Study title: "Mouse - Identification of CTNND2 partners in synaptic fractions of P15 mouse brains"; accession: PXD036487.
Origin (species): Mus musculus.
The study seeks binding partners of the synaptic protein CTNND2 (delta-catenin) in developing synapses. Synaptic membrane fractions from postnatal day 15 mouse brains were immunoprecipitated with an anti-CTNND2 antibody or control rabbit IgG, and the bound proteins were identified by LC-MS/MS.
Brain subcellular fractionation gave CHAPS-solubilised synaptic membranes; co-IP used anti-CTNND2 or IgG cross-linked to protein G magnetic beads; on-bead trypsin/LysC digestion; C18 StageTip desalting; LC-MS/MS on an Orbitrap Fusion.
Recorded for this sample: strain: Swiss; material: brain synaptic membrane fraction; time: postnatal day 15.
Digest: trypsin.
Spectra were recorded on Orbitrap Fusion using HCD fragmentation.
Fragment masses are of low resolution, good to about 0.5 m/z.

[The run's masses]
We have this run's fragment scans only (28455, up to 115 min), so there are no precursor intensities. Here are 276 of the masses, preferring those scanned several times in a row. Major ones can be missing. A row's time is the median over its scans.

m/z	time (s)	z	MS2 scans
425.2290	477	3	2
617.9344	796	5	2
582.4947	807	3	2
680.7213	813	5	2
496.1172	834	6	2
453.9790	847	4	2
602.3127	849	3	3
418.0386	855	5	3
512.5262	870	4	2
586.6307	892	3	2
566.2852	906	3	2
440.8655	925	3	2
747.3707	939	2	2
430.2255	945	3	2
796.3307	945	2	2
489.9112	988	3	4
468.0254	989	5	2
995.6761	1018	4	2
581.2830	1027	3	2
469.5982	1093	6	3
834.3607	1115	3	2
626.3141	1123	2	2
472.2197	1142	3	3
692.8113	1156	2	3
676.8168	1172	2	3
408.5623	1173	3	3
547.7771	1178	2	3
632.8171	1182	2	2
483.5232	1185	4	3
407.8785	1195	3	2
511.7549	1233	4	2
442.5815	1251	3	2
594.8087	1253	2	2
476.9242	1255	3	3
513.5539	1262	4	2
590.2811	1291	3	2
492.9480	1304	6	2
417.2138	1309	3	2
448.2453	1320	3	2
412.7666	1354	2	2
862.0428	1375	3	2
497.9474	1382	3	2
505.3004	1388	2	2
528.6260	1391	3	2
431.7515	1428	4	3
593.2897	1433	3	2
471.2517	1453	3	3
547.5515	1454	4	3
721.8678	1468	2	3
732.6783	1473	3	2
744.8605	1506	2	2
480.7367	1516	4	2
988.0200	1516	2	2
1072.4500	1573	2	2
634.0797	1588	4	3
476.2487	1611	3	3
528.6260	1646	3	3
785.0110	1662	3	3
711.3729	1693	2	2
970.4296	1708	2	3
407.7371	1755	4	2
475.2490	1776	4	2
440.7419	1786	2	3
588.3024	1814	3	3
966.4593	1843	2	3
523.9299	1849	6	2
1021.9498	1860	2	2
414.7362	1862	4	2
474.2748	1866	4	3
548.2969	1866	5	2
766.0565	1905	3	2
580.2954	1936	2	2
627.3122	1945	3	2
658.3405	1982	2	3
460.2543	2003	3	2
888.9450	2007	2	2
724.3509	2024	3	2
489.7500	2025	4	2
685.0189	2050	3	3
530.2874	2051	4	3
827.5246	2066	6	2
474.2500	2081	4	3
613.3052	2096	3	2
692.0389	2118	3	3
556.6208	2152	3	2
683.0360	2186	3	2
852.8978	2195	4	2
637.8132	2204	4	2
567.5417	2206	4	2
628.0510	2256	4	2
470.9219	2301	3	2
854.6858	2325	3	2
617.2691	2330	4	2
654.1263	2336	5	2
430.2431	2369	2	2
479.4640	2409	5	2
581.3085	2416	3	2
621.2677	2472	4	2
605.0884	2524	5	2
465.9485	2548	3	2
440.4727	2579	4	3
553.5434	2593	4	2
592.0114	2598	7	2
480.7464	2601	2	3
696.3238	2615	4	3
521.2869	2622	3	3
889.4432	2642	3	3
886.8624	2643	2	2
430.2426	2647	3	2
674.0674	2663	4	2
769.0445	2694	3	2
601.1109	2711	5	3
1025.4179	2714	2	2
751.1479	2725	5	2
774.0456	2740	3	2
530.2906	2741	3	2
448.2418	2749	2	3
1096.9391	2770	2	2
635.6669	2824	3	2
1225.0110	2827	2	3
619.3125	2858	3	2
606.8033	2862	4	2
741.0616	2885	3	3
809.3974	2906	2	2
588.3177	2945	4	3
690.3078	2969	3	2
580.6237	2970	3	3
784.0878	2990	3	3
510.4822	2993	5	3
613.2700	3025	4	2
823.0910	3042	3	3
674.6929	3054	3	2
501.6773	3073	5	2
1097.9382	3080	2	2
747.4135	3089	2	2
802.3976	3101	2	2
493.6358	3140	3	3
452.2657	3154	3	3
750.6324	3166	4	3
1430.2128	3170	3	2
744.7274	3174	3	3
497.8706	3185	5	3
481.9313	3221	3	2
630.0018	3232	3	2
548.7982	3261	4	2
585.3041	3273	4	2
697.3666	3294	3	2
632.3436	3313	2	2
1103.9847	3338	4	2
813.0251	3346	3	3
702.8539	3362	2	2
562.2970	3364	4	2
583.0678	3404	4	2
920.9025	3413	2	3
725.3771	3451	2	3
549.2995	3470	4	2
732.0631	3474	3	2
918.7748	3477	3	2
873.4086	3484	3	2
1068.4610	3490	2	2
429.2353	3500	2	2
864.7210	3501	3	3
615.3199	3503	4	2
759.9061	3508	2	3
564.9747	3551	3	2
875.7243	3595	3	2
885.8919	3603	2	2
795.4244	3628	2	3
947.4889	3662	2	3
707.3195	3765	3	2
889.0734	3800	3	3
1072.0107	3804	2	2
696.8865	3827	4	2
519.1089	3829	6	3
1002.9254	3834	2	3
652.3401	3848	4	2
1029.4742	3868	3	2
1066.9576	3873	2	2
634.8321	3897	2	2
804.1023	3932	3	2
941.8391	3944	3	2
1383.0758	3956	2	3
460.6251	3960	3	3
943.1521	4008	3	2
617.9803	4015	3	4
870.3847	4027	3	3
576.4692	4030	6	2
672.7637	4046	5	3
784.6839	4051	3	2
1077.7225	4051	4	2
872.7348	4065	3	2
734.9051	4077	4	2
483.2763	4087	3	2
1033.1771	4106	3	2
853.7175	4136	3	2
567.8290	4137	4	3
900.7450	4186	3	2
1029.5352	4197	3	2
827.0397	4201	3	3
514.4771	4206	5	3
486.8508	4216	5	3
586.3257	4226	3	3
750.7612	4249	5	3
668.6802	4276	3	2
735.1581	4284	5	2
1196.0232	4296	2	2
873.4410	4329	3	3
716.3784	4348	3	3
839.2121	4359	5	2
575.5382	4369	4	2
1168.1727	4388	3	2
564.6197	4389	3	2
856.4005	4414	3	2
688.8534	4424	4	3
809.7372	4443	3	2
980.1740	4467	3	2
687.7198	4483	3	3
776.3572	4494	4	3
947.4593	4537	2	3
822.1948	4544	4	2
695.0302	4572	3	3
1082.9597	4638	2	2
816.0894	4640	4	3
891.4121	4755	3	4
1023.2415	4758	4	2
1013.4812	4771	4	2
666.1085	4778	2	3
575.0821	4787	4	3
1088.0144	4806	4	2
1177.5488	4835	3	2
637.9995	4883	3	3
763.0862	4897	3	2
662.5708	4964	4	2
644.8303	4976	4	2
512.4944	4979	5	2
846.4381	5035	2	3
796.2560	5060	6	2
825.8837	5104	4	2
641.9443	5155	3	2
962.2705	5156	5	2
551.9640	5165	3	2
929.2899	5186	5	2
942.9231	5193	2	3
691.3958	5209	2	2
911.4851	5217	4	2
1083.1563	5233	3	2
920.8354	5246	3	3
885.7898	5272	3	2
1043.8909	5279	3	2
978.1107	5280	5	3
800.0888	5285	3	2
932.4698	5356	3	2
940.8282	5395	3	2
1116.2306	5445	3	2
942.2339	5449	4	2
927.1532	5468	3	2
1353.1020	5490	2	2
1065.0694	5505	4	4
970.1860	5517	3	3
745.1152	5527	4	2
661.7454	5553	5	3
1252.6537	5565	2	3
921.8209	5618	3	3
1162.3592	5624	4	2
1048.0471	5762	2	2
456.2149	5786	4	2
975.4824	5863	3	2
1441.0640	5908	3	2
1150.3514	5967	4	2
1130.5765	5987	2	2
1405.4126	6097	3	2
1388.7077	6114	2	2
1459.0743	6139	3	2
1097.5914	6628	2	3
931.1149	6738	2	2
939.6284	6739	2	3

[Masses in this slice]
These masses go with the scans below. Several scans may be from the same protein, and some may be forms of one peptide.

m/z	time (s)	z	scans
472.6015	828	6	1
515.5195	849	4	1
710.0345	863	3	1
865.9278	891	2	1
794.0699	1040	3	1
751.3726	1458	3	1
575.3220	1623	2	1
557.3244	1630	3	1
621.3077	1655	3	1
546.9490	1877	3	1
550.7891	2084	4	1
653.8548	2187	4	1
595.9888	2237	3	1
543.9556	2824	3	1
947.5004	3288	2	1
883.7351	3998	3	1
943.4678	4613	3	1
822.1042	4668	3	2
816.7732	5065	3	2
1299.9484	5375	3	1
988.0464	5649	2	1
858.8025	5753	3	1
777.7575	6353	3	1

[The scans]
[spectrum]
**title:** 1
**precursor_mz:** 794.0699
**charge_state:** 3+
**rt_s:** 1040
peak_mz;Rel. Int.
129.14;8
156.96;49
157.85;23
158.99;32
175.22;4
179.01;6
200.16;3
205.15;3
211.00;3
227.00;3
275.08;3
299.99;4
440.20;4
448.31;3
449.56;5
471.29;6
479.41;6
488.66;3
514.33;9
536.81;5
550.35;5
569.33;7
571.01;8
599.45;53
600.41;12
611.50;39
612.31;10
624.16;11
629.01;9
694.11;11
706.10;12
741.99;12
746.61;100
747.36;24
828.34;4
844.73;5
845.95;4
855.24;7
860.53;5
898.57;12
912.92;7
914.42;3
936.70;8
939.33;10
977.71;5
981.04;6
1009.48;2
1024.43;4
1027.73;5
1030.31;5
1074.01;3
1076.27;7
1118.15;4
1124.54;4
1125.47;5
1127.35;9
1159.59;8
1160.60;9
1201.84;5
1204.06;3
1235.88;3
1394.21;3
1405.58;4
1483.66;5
Peak labels: 275.08 [y2] | 898.57 [y9] | 1027.73 [y10] | 514.33 [y10^2+] | 1124.54 [y11] | 611.50 [y12^2+] | 1405.58 [y14] | 1076.27 [y21^2+] | 158.99 [b3^2+] | 746.61 [b7] | 1159.59 [b11] | 629.01 [b12^2+] | 741.99 [b14^2+] | 855.24 [b16^2+] | 939.33 [b18^2+] | 129.14 [y1-H2O] | 599.45 [b6-H2O]
Possible identities:
- KTSNSVEKTPSPPEPEPAGTAQK - firm, 99%

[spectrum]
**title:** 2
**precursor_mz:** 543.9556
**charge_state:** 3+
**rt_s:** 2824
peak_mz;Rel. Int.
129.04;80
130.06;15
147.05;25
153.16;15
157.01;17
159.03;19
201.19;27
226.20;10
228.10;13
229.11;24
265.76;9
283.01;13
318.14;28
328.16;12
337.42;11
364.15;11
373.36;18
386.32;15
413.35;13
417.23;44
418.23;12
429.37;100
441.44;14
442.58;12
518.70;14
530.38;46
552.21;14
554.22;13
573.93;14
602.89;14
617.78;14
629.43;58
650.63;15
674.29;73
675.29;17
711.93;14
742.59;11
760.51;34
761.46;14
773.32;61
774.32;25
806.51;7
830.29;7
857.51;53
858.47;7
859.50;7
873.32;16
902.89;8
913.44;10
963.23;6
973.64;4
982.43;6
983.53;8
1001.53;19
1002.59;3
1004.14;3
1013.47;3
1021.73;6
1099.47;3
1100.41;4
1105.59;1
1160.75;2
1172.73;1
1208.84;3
Peak labels: 147.05 [y1] | 318.14 [y3] | 417.23 [y4] | 530.38 [y5] | 265.76 [y5^2+] | 629.43 [y6] | 760.51 [y7] | 857.51 [y8] | 429.37 [y8^2+] | 228.10 [b2] | 674.29 [b6] | 773.32 [b7] | 1001.53 [b9] | 1100.41 [b10] | 742.59 [b14^2+] | 129.04 [y1-H2O] | 983.53 [b9-H2O] | 418.23 [y4 isotope] | 675.29 [b6 isotope] | 761.46 [y7 isotope] | 774.32 [b7 isotope] | 858.47 [y8 isotope] | 1002.59 [b9 isotope]
Possible identities:
- VKDSEDVPMVLVGNK - firm, 99%

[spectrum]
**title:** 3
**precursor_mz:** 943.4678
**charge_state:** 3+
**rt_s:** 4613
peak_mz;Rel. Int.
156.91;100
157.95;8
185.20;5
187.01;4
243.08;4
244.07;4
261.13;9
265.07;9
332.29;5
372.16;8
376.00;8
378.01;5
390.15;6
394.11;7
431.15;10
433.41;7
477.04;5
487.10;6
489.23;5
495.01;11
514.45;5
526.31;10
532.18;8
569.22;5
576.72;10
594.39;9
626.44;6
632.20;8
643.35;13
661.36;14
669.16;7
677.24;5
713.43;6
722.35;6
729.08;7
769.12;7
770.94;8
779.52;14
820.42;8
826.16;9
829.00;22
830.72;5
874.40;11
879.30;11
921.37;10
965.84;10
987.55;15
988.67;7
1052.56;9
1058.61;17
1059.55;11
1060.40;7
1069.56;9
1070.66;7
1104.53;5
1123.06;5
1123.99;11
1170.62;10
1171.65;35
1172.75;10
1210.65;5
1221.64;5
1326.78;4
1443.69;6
Peak labels: 261.13 [y2] | 390.15 [y3] | 632.20 [y5] | 874.40 [y7] | 987.55 [y8] | 1058.61 [y9] | 1171.65 [y10] | 569.22 [b5] | 1069.56 [b10] | 1170.62 [b11] | 1443.69 [b14] | 722.35 [b14^2+] | 779.52 [b15^2+] | 829.00 [b16^2+] | 372.16 [y3-H2O] | 1052.56 [b10-NH3] | 526.31 [b10-H2O^2+] | 713.43 [b14-H2O^2+] | 1210.65 [b23-H2O^2+] | 988.67 [y8 isotope] | 1059.55 [y9 isotope] | 1070.66 [b10 isotope] | 1172.75 [y10 isotope]
Possible identities:
- SQESHISNSVTSGENVIAIELELENK via the M+1 peak - tentative, 60%
- SQESHISNSVTSGEN(deam)VIAIELELENK - speculative, 25%
- none of these - speculative, 15%

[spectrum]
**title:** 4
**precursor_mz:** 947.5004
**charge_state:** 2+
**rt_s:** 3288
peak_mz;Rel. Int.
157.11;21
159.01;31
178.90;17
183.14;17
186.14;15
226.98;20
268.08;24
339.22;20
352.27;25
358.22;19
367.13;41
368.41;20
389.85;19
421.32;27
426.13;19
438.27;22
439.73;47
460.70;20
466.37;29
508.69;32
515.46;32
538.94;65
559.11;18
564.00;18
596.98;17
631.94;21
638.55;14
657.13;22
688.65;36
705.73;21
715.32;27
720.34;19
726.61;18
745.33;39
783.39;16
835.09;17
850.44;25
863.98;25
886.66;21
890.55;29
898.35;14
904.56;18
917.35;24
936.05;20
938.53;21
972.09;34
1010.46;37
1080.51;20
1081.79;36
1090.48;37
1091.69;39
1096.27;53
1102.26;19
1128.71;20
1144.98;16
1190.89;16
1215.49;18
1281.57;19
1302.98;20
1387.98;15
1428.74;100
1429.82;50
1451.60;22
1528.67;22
Peak labels: 745.33 [y8] | 1102.26 [y11] | 1428.74 [y15] | 268.08 [b3] | 367.13 [b4] | 466.37 [b5] | 339.22 [a4] | 438.27 [a5] | 938.53 [precursor-H2O^2+] | 1429.82 [y15 isotope]
Possible identities:
- GPIVVPTAGEEVPGNSGSVK - tentative, 40%
- none of these - tentative, 60%

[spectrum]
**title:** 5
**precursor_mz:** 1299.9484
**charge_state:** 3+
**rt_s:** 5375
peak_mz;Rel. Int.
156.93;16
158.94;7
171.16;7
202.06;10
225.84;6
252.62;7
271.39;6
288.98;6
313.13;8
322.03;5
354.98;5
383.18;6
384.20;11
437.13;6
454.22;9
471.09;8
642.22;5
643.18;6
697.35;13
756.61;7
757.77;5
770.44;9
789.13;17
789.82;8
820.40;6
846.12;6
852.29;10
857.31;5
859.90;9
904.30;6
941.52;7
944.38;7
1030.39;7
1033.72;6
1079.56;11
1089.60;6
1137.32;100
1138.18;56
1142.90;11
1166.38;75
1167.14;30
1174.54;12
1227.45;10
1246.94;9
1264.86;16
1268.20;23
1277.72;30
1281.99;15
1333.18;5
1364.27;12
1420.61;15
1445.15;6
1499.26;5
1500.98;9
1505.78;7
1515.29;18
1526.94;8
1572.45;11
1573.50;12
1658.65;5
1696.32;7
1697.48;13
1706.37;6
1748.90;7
Peak labels: 1079.56 [y8] | 697.35 [y11^2+] | 789.82 [y13^2+] | 1277.72 [y23^2+] | 1420.61 [y26^2+] | 1137.32 [y32^3+] | 1748.90 [y33^2+] | 1166.38 [y33^3+] | 202.06 [b2] | 288.98 [b3] | 643.18 [b7] | 756.61 [b8] | 859.90 [b18^2+] | 1505.78 [y28-H2O^2+] | 1696.32 [y32-H2O^2+] | 384.20 [b4-H2O] | 471.09 [b5-H2O] | 852.29 [y23^3+ or b9-H2O]
Possible identities:
- NSSLSPGLNTSNGDGSETETTSAILASVKEQELQ(deam)FER - tentative, 45%
- NSSLSPGLNTSNGDGSETETTSAILASVKEQ(deam)ELQFER - tentative, 40%
- none of these - speculative, 15%

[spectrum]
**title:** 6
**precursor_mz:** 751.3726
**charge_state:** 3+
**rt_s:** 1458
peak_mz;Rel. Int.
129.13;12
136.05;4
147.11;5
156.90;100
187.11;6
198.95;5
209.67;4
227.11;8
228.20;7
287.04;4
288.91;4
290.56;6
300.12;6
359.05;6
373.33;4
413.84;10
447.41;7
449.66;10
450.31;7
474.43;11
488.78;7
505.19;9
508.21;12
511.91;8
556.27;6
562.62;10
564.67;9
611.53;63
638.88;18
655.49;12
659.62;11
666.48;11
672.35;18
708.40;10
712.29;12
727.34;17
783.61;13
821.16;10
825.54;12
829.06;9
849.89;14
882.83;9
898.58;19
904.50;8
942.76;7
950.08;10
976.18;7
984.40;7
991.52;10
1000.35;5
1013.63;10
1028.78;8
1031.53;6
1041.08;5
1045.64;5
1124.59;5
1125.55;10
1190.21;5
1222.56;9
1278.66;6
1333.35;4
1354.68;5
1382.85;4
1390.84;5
Compared with scan 1, this peptide measures about 128.09 Da lighter. Recurring here: scan 1's y9, y11 and y12^2+. Shifted by that mass, divided by the ion's charge: scan 1's b11 to 1031.53 (b10 here), b12^2+ to 564.67 (b11^2+ here), y2 to 147.11 (y1 here).
Peak labels: 147.11 [y1] | 447.41 [y4] | 672.35 [y7] | 898.58 [y9] | 449.66 [y9^2+] | 1124.59 [y11] | 562.62 [y11^2+] | 611.53 [y12^2+] | 882.83 [y17^2+] | 1031.53 [b10] | 564.67 [b11^2+] | 1354.68 [b13] | 129.13 [y1-H2O] | 1013.63 [b10-H2O]
Possible identities:
- TSNSVEKTPSPPEPEPAGTAQK - good, 90%

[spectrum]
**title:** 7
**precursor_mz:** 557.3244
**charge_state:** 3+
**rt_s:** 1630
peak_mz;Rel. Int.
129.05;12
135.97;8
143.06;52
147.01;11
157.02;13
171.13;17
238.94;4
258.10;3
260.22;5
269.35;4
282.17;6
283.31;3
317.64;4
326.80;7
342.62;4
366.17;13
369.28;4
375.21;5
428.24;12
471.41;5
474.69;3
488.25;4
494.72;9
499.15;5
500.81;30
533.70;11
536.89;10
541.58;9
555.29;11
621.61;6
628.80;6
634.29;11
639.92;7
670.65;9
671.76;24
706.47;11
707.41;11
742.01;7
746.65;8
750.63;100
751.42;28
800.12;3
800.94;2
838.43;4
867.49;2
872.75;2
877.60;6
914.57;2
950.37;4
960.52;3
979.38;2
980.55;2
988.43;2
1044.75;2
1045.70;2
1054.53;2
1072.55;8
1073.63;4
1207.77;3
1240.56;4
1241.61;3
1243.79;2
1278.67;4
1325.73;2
Peak labels: 147.01 [y1] | 260.22 [y2] | 428.24 [y4] | 541.58 [y5] | 671.76 [y13^2+] | 750.63 [y15^2+] | 500.81 [y15^3+] | 800.12 [y16^2+] | 533.70 [y16^3+] | 171.13 [b2] | 258.10 [b3] | 670.65 [b14^2+] | 129.05 [y1-H2O] | 494.72 [y15-H2O^3+] | 143.06 [a2] | 555.29 [y11-NH3^2+ or y11-H2O^2+]
Possible identities:
- AVSASKERGGVSLPALK - firm, 99%

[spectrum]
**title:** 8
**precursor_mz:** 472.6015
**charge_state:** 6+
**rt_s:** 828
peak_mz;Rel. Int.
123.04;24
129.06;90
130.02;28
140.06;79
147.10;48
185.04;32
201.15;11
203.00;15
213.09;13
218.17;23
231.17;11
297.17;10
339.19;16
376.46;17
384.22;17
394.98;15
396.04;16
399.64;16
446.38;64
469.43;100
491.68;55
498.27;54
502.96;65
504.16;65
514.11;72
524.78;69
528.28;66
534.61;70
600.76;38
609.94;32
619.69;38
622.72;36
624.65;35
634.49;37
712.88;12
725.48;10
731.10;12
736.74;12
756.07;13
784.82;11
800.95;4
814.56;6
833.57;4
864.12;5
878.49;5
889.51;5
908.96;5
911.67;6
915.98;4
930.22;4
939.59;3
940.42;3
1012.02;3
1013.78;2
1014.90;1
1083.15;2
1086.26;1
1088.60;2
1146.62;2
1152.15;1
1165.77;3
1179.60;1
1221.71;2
Peak labels: no assignments
Possible identities: none found

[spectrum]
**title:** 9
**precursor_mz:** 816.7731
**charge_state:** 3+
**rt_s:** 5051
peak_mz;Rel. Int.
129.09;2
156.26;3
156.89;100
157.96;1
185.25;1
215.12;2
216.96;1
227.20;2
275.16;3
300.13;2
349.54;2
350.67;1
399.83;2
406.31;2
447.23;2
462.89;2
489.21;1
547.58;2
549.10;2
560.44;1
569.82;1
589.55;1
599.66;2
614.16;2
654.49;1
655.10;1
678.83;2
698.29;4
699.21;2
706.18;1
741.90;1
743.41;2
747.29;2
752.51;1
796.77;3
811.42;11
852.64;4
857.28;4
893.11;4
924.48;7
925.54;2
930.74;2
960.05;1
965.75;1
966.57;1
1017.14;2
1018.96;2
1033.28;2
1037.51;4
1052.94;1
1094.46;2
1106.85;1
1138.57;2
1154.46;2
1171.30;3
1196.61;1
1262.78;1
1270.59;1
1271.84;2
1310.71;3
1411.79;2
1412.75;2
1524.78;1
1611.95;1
Peak labels: 275.16 [y2] | 852.64 [y7] | 1310.71 [y11] | 1411.79 [y12] | 698.29 [b6] | 811.42 [b7] | 406.31 [b7^2+] | 924.48 [b8] | 1037.51 [b9] | 699.21 [b6 isotope] | 925.54 [b8 isotope] | 1412.75 [y12 isotope]
Possible identities:
- RMEPIAIIITDTEISEFDVKK - firm, 99%

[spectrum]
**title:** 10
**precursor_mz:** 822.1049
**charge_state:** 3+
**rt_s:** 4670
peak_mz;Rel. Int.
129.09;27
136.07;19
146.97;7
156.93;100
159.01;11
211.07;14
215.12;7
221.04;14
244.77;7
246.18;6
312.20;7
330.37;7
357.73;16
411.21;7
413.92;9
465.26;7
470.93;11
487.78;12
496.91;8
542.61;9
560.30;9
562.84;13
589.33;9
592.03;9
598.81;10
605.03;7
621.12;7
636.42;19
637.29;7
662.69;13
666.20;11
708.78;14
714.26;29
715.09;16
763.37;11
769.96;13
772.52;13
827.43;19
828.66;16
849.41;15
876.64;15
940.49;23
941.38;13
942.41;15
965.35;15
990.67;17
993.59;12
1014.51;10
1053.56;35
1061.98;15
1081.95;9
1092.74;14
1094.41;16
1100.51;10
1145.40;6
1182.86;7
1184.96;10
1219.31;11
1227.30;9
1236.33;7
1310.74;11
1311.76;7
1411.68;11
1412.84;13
Compared with scan 9, this peptide measures about 16.00 Da heavier. Shared peaks include that scan's y11 and y12. Moved by the same mass: that scan's b6 to 714.26, b7 to 827.43, b8 to 940.49, b9 to 1053.56.
Peak labels: 146.97 [y1] | 636.42 [y5] | 965.35 [y8] | 1094.41 [y9] | 598.81 [y10^2+] | 1310.74 [y11] | 1411.68 [y12] | 763.37 [y13^2+] | 714.26 [b6] | 357.73 [b6^2+] | 827.43 [b7] | 940.49 [b8] | 470.93 [b8^2+] | 1053.56 [b9] | 589.33 [y10-H2O^2+] | 1145.40 [y20-H2O^2+] | 129.09 [a1 or y1-H2O] | 637.29 [y5 isotope] | 715.09 [b6 isotope] | 941.38 [b8 isotope] | 1311.76 [y11 isotope]
Possible identities:
- RM(ox)EPIAIIITDTEISEFDVKK - firm, 98%

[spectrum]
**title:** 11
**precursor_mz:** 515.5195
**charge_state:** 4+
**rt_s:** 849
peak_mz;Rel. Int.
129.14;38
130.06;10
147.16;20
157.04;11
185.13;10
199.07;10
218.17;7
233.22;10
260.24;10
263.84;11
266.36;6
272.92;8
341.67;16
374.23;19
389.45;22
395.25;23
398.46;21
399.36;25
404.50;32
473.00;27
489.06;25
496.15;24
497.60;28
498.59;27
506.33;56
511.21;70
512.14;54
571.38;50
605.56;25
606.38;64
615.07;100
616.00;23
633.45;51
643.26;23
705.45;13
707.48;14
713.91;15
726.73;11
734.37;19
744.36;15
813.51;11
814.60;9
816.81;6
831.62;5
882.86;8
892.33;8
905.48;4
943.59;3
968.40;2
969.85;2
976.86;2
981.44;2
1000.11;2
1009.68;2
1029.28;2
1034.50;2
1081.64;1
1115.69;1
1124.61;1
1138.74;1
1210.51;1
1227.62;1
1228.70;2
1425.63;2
Peak labels: 147.16 [y1] | 260.24 [y2] | 374.23 [y3] | 633.45 [y6] | 734.37 [y7] | 831.62 [y8] | 341.67 [b5^2+] | 571.38 [b9^2+] | 1228.70 [b10] | 615.07 [b10^2+] | 713.91 [b12^2+] | 129.14 [y1-H2O] | 744.36 [y14-H2O^2+] | 1009.68 [b8-H2O] | 233.22 [a2] | 399.36 [b6^2+ or b3-H2O] | 511.21 [precursor-H2O^4+]
Possible identities:
- LFRHKDTENSPTTSANLK - firm, 99%

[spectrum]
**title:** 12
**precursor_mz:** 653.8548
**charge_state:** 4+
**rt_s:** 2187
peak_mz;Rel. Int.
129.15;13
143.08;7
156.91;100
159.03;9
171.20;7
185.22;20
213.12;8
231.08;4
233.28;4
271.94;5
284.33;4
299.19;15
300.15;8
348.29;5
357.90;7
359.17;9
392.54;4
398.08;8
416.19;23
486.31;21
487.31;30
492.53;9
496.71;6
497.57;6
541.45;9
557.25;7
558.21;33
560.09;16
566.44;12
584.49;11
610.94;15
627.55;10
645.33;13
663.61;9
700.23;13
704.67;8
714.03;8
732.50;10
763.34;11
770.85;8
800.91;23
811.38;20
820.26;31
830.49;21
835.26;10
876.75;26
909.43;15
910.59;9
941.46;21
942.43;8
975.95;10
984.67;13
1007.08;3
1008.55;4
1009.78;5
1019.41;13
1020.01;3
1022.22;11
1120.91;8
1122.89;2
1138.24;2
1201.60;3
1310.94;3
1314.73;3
Peak labels: 359.17 [y3] | 416.19 [y4] | 487.31 [y5] | 558.21 [y6] | 645.33 [y7] | 732.50 [y8] | 800.91 [y23^3+] | 213.12 [b2] | 763.34 [b14^2+] | 820.26 [b15^2+] | 876.75 [b16^2+] | 941.46 [b17^2+] | 984.67 [b18^2+] | 156.91 [y1-H2O] | 185.22 [a2] | 811.38 [b15-NH3^2+ or b15-H2O^2+]
Possible identities:
- VITEKPSVQTQRASLLESSAAGSPR - good, 90%

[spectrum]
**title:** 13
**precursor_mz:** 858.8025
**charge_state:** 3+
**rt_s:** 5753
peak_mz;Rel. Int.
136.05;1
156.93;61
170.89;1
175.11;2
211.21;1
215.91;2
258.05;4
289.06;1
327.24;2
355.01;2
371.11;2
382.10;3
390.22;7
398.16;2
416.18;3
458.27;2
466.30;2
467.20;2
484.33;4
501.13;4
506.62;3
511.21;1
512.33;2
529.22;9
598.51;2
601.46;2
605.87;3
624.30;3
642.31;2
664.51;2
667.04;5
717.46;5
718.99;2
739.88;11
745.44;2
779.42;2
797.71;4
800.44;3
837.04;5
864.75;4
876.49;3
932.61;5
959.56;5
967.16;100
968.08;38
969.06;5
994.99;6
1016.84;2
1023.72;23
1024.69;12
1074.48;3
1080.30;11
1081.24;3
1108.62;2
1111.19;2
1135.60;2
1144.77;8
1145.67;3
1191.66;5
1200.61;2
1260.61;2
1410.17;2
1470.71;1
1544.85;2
Peak labels: 175.11 [y1] | 390.22 [y3] | 739.88 [y12^2+] | 797.71 [y13^2+] | 967.16 [y16^2+] | 1023.72 [y17^2+] | 1080.30 [y18^2+] | 1144.77 [y19^2+] | 416.18 [b4] | 529.22 [b5] | 156.93 [y1-H2O] | 624.30 [b6-H2O] | 1191.66 [b21-H2O^2+]
Possible identities:
- ASQELIPIEDFITPVRFLDKSR - good, 90%

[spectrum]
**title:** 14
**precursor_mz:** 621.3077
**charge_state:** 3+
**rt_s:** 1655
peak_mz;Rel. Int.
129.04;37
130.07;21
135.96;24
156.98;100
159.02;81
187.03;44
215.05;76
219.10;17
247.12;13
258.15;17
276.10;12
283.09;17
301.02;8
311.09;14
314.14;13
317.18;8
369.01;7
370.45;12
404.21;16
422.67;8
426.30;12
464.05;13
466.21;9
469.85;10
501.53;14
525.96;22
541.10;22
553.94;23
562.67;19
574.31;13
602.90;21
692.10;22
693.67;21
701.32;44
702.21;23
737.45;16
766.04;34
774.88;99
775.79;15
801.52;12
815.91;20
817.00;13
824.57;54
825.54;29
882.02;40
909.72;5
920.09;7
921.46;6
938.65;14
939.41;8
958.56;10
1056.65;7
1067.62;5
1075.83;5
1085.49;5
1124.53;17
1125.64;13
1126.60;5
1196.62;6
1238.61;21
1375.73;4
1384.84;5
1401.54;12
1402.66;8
Peak labels: 276.10 [y2] | 404.21 [y3] | 737.45 [y6] | 469.85 [y8^2+] | 1067.62 [y9] | 1124.53 [y10] | 562.67 [y10^2+] | 1238.61 [y11] | 1401.54 [y12] | 701.32 [y12^2+] | 774.88 [y13^2+] | 882.02 [y15^2+] | 215.05 [b2] | 314.14 [b3] | 129.04 [y1-H2O] | 258.15 [y2-H2O] | 921.46 [y8-NH3] | 553.94 [y10-H2O^2+] | 766.04 [y13-H2O^2+] | 602.90 [b11-H2O^2+] | 187.03 [a2] | 824.57 [y14^2+ or y7] | 135.96 [imm Y] | 1125.64 [y10 isotope] | 1402.66 [y12 isotope]
Possible identities:
- VDVFYNGENSPVHKEK - firm, 99%

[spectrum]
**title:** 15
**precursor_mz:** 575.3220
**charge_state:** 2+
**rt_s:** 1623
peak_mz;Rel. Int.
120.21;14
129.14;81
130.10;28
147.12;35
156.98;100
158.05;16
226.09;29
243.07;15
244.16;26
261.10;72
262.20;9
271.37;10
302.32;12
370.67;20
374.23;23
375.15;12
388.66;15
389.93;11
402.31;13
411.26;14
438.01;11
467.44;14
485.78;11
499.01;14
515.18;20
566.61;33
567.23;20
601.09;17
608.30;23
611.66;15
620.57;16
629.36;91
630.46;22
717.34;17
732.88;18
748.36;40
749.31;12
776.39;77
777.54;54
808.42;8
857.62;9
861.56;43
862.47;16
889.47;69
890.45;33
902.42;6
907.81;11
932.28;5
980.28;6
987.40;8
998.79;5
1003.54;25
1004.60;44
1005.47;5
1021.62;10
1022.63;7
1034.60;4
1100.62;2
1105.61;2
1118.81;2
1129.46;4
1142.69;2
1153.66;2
Peak labels: 147.12 [y1] | 261.10 [y2] | 374.23 [y3] | 748.36 [y6] | 402.31 [b4] | 515.18 [b5] | 629.36 [b6] | 776.39 [b7] | 388.66 [b7^2+] | 889.47 [b8] | 1003.54 [b9] | 243.07 [y2-H2O] | 244.16 [y2-NH3] | 129.14 [a1] | 566.61 [precursor-H2O^2+] | 120.21 [imm F] | 630.46 [b6 isotope] | 749.31 [y6 isotope] | 890.45 [b8 isotope]
Possible identities:
- RASSLNFLNK - firm, 99%

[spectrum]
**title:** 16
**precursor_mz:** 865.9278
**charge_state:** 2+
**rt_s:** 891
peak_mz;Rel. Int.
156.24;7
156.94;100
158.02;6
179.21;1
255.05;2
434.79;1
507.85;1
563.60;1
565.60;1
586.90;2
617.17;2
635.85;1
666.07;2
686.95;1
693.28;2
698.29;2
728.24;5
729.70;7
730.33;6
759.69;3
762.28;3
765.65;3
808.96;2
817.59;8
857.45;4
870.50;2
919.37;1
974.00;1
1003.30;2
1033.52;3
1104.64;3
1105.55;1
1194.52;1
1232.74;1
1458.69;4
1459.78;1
Peak labels: 728.24 [y7] | 870.50 [y9] | 1033.52 [y10] | 1104.64 [y11] | 1458.69 [y15] | 729.70 [y15^2+] | 765.65 [y16^2+] | 808.96 [y17^2+] | 698.29 [b9] | 255.05 [b4-H2O] | 1105.55 [y11 isotope] | 1459.78 [y15 isotope]
Possible identities:
- GGSAPEGAAYAAPRGSSPK - good, 90%

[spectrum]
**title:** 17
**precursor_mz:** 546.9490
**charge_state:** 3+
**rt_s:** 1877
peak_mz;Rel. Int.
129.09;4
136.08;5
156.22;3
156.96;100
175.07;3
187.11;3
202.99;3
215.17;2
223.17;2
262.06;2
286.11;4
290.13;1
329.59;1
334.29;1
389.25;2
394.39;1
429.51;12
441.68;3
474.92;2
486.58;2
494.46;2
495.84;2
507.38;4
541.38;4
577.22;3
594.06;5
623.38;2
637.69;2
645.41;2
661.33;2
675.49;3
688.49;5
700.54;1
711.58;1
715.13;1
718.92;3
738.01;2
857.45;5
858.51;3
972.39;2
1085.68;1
Peak labels: 857.45 [y7] | 429.51 [y7^2+] | 972.39 [y8] | 594.06 [y10^2+] | 675.49 [y11^2+] | 718.92 [y12^2+] | 202.99 [b2] | 129.09 [y1-H2O] | 175.07 [a2] | 136.08 [imm Y] | 858.51 [y7 isotope]
Possible identities:
- SDSYTLDPDTLRKK - firm, 99%

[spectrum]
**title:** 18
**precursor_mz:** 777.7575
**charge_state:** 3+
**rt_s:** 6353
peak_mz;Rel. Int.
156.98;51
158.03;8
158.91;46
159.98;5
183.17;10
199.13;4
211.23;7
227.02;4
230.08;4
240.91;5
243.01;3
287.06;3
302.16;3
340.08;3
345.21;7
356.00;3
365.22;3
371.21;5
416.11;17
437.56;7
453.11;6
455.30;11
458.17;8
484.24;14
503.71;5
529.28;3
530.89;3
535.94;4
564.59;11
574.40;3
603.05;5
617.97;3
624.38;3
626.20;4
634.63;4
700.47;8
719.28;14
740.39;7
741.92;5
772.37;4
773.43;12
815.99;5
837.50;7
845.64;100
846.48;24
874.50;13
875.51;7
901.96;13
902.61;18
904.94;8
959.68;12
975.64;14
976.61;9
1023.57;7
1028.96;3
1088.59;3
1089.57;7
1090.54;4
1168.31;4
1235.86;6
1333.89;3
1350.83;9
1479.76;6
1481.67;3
Against scan 13, the neutral mass is about 243.14 Da lighter. The peaks in common include scan 13's b4 and b5. Moved by the same mass, divided by the ion's charge: scan 13's y16^2+ to 845.64 (y14^2+ here), y17^2+ to 901.96 (y15^2+ here).
Peak labels: 874.50 [y7] | 975.64 [y8] | 1088.59 [y9] | 1235.86 [y10] | 1350.83 [y11] | 1479.76 [y12] | 740.39 [y12^2+] | 845.64 [y14^2+] | 901.96 [y15^2+] | 158.91 [b2] | 287.06 [b3] | 416.11 [b4] | 529.28 [b5] | 719.28 [y18-H2O^3+] | 624.38 [b6-H2O] | 875.51 [y7 isotope] | 976.61 [y8 isotope]
Possible identities:
- ASQELIPIEDFITPVRFLDK - firm, 99%

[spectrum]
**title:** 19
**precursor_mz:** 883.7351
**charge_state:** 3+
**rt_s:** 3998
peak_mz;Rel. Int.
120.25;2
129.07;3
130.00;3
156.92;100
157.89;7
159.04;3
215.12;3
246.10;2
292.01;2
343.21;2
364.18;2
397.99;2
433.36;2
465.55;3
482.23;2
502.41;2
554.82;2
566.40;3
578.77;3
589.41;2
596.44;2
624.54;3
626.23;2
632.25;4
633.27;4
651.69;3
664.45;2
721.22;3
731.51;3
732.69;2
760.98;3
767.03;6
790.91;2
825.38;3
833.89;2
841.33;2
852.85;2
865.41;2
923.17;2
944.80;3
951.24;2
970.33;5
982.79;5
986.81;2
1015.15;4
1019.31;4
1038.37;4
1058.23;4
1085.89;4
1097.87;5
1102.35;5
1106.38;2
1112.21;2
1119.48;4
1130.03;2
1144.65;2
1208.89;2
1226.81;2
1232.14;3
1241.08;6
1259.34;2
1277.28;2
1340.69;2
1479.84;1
Peak labels: 825.38 [y7] | 502.41 [b4] | 589.41 [b5] | 865.41 [b7] | 1144.65 [b20^2+] | 156.92 [y1-H2O] | 215.12 [y2-NH3] | 120.25 [imm F]
Possible identities:
- QFLISM(ox)ENEQVGVFANDSDFEGR via the M+1 peak - tentative, 60%
- none of these - tentative, 40%

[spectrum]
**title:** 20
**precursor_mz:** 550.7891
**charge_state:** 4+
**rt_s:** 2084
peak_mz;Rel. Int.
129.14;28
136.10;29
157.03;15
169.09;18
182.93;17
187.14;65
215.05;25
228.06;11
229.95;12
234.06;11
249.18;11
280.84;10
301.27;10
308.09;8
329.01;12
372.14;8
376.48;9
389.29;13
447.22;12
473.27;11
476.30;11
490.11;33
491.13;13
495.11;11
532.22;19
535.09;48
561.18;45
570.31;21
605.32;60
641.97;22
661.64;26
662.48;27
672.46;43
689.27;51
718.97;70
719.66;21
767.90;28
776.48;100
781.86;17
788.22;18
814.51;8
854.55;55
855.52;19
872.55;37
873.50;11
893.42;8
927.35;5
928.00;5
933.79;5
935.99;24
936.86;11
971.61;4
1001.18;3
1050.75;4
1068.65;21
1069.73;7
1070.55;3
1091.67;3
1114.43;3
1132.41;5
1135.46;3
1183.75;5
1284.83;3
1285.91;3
Peak labels: 234.06 [y2] | 308.09 [y6^2+] | 672.46 [y7] | 872.55 [y9] | 971.61 [y10] | 1068.65 [y11] | 535.09 [y11^2+] | 1183.75 [y12] | 1284.83 [y13] | 490.11 [b4] | 561.18 [b5] | 689.27 [b6] | 788.22 [b7] | 1132.41 [b10] | 1114.43 [b10-H2O] | 129.14 [a1 or y1-H2O] | 491.13 [b4 isotope] | 873.50 [y9 isotope] | 1069.73 [y11 isotope] | 1285.91 [y13 isotope]
Possible identities:
- RMSDAQVQTDPVSIGPVGKSK - firm, 99%

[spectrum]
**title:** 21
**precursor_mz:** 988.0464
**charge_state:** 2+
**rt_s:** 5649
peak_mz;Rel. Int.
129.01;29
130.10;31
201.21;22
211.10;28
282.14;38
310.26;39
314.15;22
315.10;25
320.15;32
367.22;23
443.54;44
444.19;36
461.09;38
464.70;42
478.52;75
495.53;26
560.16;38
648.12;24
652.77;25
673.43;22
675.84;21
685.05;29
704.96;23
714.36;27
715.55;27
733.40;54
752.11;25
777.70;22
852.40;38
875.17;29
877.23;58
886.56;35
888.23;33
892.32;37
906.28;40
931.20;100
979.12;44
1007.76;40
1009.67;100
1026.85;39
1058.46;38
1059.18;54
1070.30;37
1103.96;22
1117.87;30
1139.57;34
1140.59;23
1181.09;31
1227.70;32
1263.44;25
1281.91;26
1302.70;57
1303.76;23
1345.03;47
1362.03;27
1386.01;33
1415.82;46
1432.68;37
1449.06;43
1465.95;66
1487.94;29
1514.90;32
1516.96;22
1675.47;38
Peak labels: 461.09 [y4] | 560.16 [y5] | 673.43 [y6] | 888.23 [y15^2+] | 201.21 [b2] | 314.15 [b3] | 1139.57 [b10] | 1302.70 [b11] | 1415.82 [b12] | 1514.90 [b13] | 129.01 [y1-H2O] | 315.10 [y3-H2O] | 979.12 [precursor-H2O^2+] | 1140.59 [b10 isotope] | 1303.76 [b11 isotope]
Possible identities:
- (ac)-ASLLQSERVLYLVQGEK - firm, 99%

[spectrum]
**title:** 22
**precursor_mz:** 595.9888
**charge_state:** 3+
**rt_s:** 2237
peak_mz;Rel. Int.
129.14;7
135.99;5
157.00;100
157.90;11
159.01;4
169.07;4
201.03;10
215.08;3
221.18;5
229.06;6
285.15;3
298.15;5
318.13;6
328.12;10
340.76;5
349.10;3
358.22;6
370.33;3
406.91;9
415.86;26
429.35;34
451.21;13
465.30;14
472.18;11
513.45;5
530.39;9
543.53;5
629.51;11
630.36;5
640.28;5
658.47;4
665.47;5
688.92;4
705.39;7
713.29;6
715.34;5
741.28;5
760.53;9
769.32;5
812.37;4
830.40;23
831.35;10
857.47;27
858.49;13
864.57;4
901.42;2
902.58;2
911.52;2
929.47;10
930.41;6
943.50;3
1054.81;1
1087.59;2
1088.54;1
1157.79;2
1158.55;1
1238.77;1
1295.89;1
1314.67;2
Relative to scan 2, this peptide measures about 156.10 Da heavier. The peaks in common include scan 2's y3, y5, y6, y7, y8 and y8^2+. Moved by the same mass: that scan's b6 to 830.40 (b7 here), b7 to 929.47 (b8 here).
Peak labels: 318.13 [y3] | 530.39 [y5] | 629.51 [y6] | 760.53 [y7] | 857.47 [y8] | 429.35 [y8^2+] | 715.34 [b6] | 358.22 [b6^2+] | 830.40 [b7] | 415.86 [b7^2+] | 929.47 [b8] | 465.30 [b8^2+] | 812.37 [b7-H2O] | 406.91 [b7-H2O^2+] | 911.52 [b8-H2O] | 630.36 [y6 isotope] | 831.35 [b7 isotope] | 858.49 [y8 isotope] | 930.41 [b8 isotope]
Possible identities:
- RVKDSEDVPMVLVGNK - good, 90%

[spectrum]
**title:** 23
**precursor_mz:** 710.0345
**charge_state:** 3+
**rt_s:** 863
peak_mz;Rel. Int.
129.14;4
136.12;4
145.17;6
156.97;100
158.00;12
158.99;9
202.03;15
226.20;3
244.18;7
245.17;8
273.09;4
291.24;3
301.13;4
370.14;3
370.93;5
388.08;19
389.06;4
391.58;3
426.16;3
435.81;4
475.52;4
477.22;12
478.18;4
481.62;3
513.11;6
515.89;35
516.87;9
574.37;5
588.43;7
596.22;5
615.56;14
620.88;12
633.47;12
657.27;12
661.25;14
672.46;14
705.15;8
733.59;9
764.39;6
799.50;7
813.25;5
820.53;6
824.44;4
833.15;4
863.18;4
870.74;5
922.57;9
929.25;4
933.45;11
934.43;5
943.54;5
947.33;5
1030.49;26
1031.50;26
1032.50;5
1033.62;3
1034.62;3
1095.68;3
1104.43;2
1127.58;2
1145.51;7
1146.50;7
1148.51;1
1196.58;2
Peak labels: 244.18 [y2] | 799.50 [y8] | 435.81 [y9^2+] | 1104.43 [y11] | 588.43 [y12^2+] | 477.22 [b10^2+] | 1095.68 [b12] | 129.14 [y1-H2O] | 226.20 [y2-H2O] | 620.88 [b13-H2O^2+] | 672.46 [y21^3+ or y14-H2O^2+] | 136.12 [imm Y]
Possible identities:
- LQRGGSAPEGAAYAAPRGSSPK - good, 90%

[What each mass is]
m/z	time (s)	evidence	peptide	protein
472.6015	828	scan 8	unassigned	-
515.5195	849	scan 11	LFRHKDTENSPTTSANLK	Bcas1
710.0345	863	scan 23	LQRGGSAPEGAAYAAPRGSSPK	Ctnnd2
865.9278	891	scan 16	GGSAPEGAAYAAPRGSSPK	Ctnnd2
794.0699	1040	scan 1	KTSNSVEKTPSPPEPEPAGTAQK	a variant or close relative of Bcas1
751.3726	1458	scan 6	TSNSVEKTPSPPEPEPAGTAQK	Bcas1
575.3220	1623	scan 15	RASSLNFLNK	Klc2
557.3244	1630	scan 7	AVSASKERGGVSLPALK	H1-5
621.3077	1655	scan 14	VDVFYNGENSPVHKEK	Mtrfr
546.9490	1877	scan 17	SDSYTLDPDTLRKK	Mycbp2
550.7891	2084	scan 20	RMSDAQVQTDPVSIGPVGKSK	Bcas1
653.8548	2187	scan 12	VITEKPSVQTQRASLLESSAAGSPR	Akap5
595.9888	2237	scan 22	RVKDSEDVPMVLVGNK	Kras
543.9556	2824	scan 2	VKDSEDVPMVLVGNK	Kras
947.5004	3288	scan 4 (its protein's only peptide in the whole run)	GPIVVPTAGEEVPGNSGSVK (only a guess)	Agtpbp1, if the peptide is right (rests on one peptide)
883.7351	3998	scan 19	QFLISM(ox)ENEQVGVFANDSDFEGR via the M+1 peak (uncertain)	Akap5, if the peptide is right
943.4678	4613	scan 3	SQESHISNSVTSGENVIAIELELENK via the M+1 peak (uncertain)	Akap5
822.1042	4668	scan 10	RM(ox)EPIAIIITDTEISEFDVKK	Akap5
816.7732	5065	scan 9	RMEPIAIIITDTEISEFDVKK	Akap5
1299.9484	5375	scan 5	NSSLSPGLNTSNGDGSETETTSAILASVKEQELQ(deam)FER (site uncertain)	Ctnnd2
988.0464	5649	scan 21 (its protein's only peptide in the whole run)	(ac)-ASLLQSERVLYLVQGEK	Dctn4 (rests on one peptide)
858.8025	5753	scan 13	ASQELIPIEDFITPVRFLDKSR	Mrpl40
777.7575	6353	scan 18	ASQELIPIEDFITPVRFLDK	Mrpl40

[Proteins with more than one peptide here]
- Scans 1, 6, 11 and 20: 4 peptides of Breast carcinoma-amplified sequence 1 homolog (Bcas1, Q80YN3) or of its close relatives.
- Scans 2 and 22: 2 peptides of GTPase KRas (Kras, P32883). These scans cover residues 102-117 of its 189 residues.
- Scans 3, 9, 10 and 12: 3 peptides of A-kinase anchor protein 5 (Akap5, D3YVF0). These scans cover residues 187-212, 229-253 and 652-672 of its 745 residues. Scan 19 may belong here too.
- Scans 5, 16 and 23: 3 peptides of Catenin delta-2 (Ctnnd2, O35927). These scans cover residues 28-64 and 277-298 of its 1247 residues.
- Scans 13 and 18: 2 peptides of Large ribosomal subunit protein mL40 (Mrpl40, Q9Z2Q5). These scans cover residues 78-99 of its 206 residues.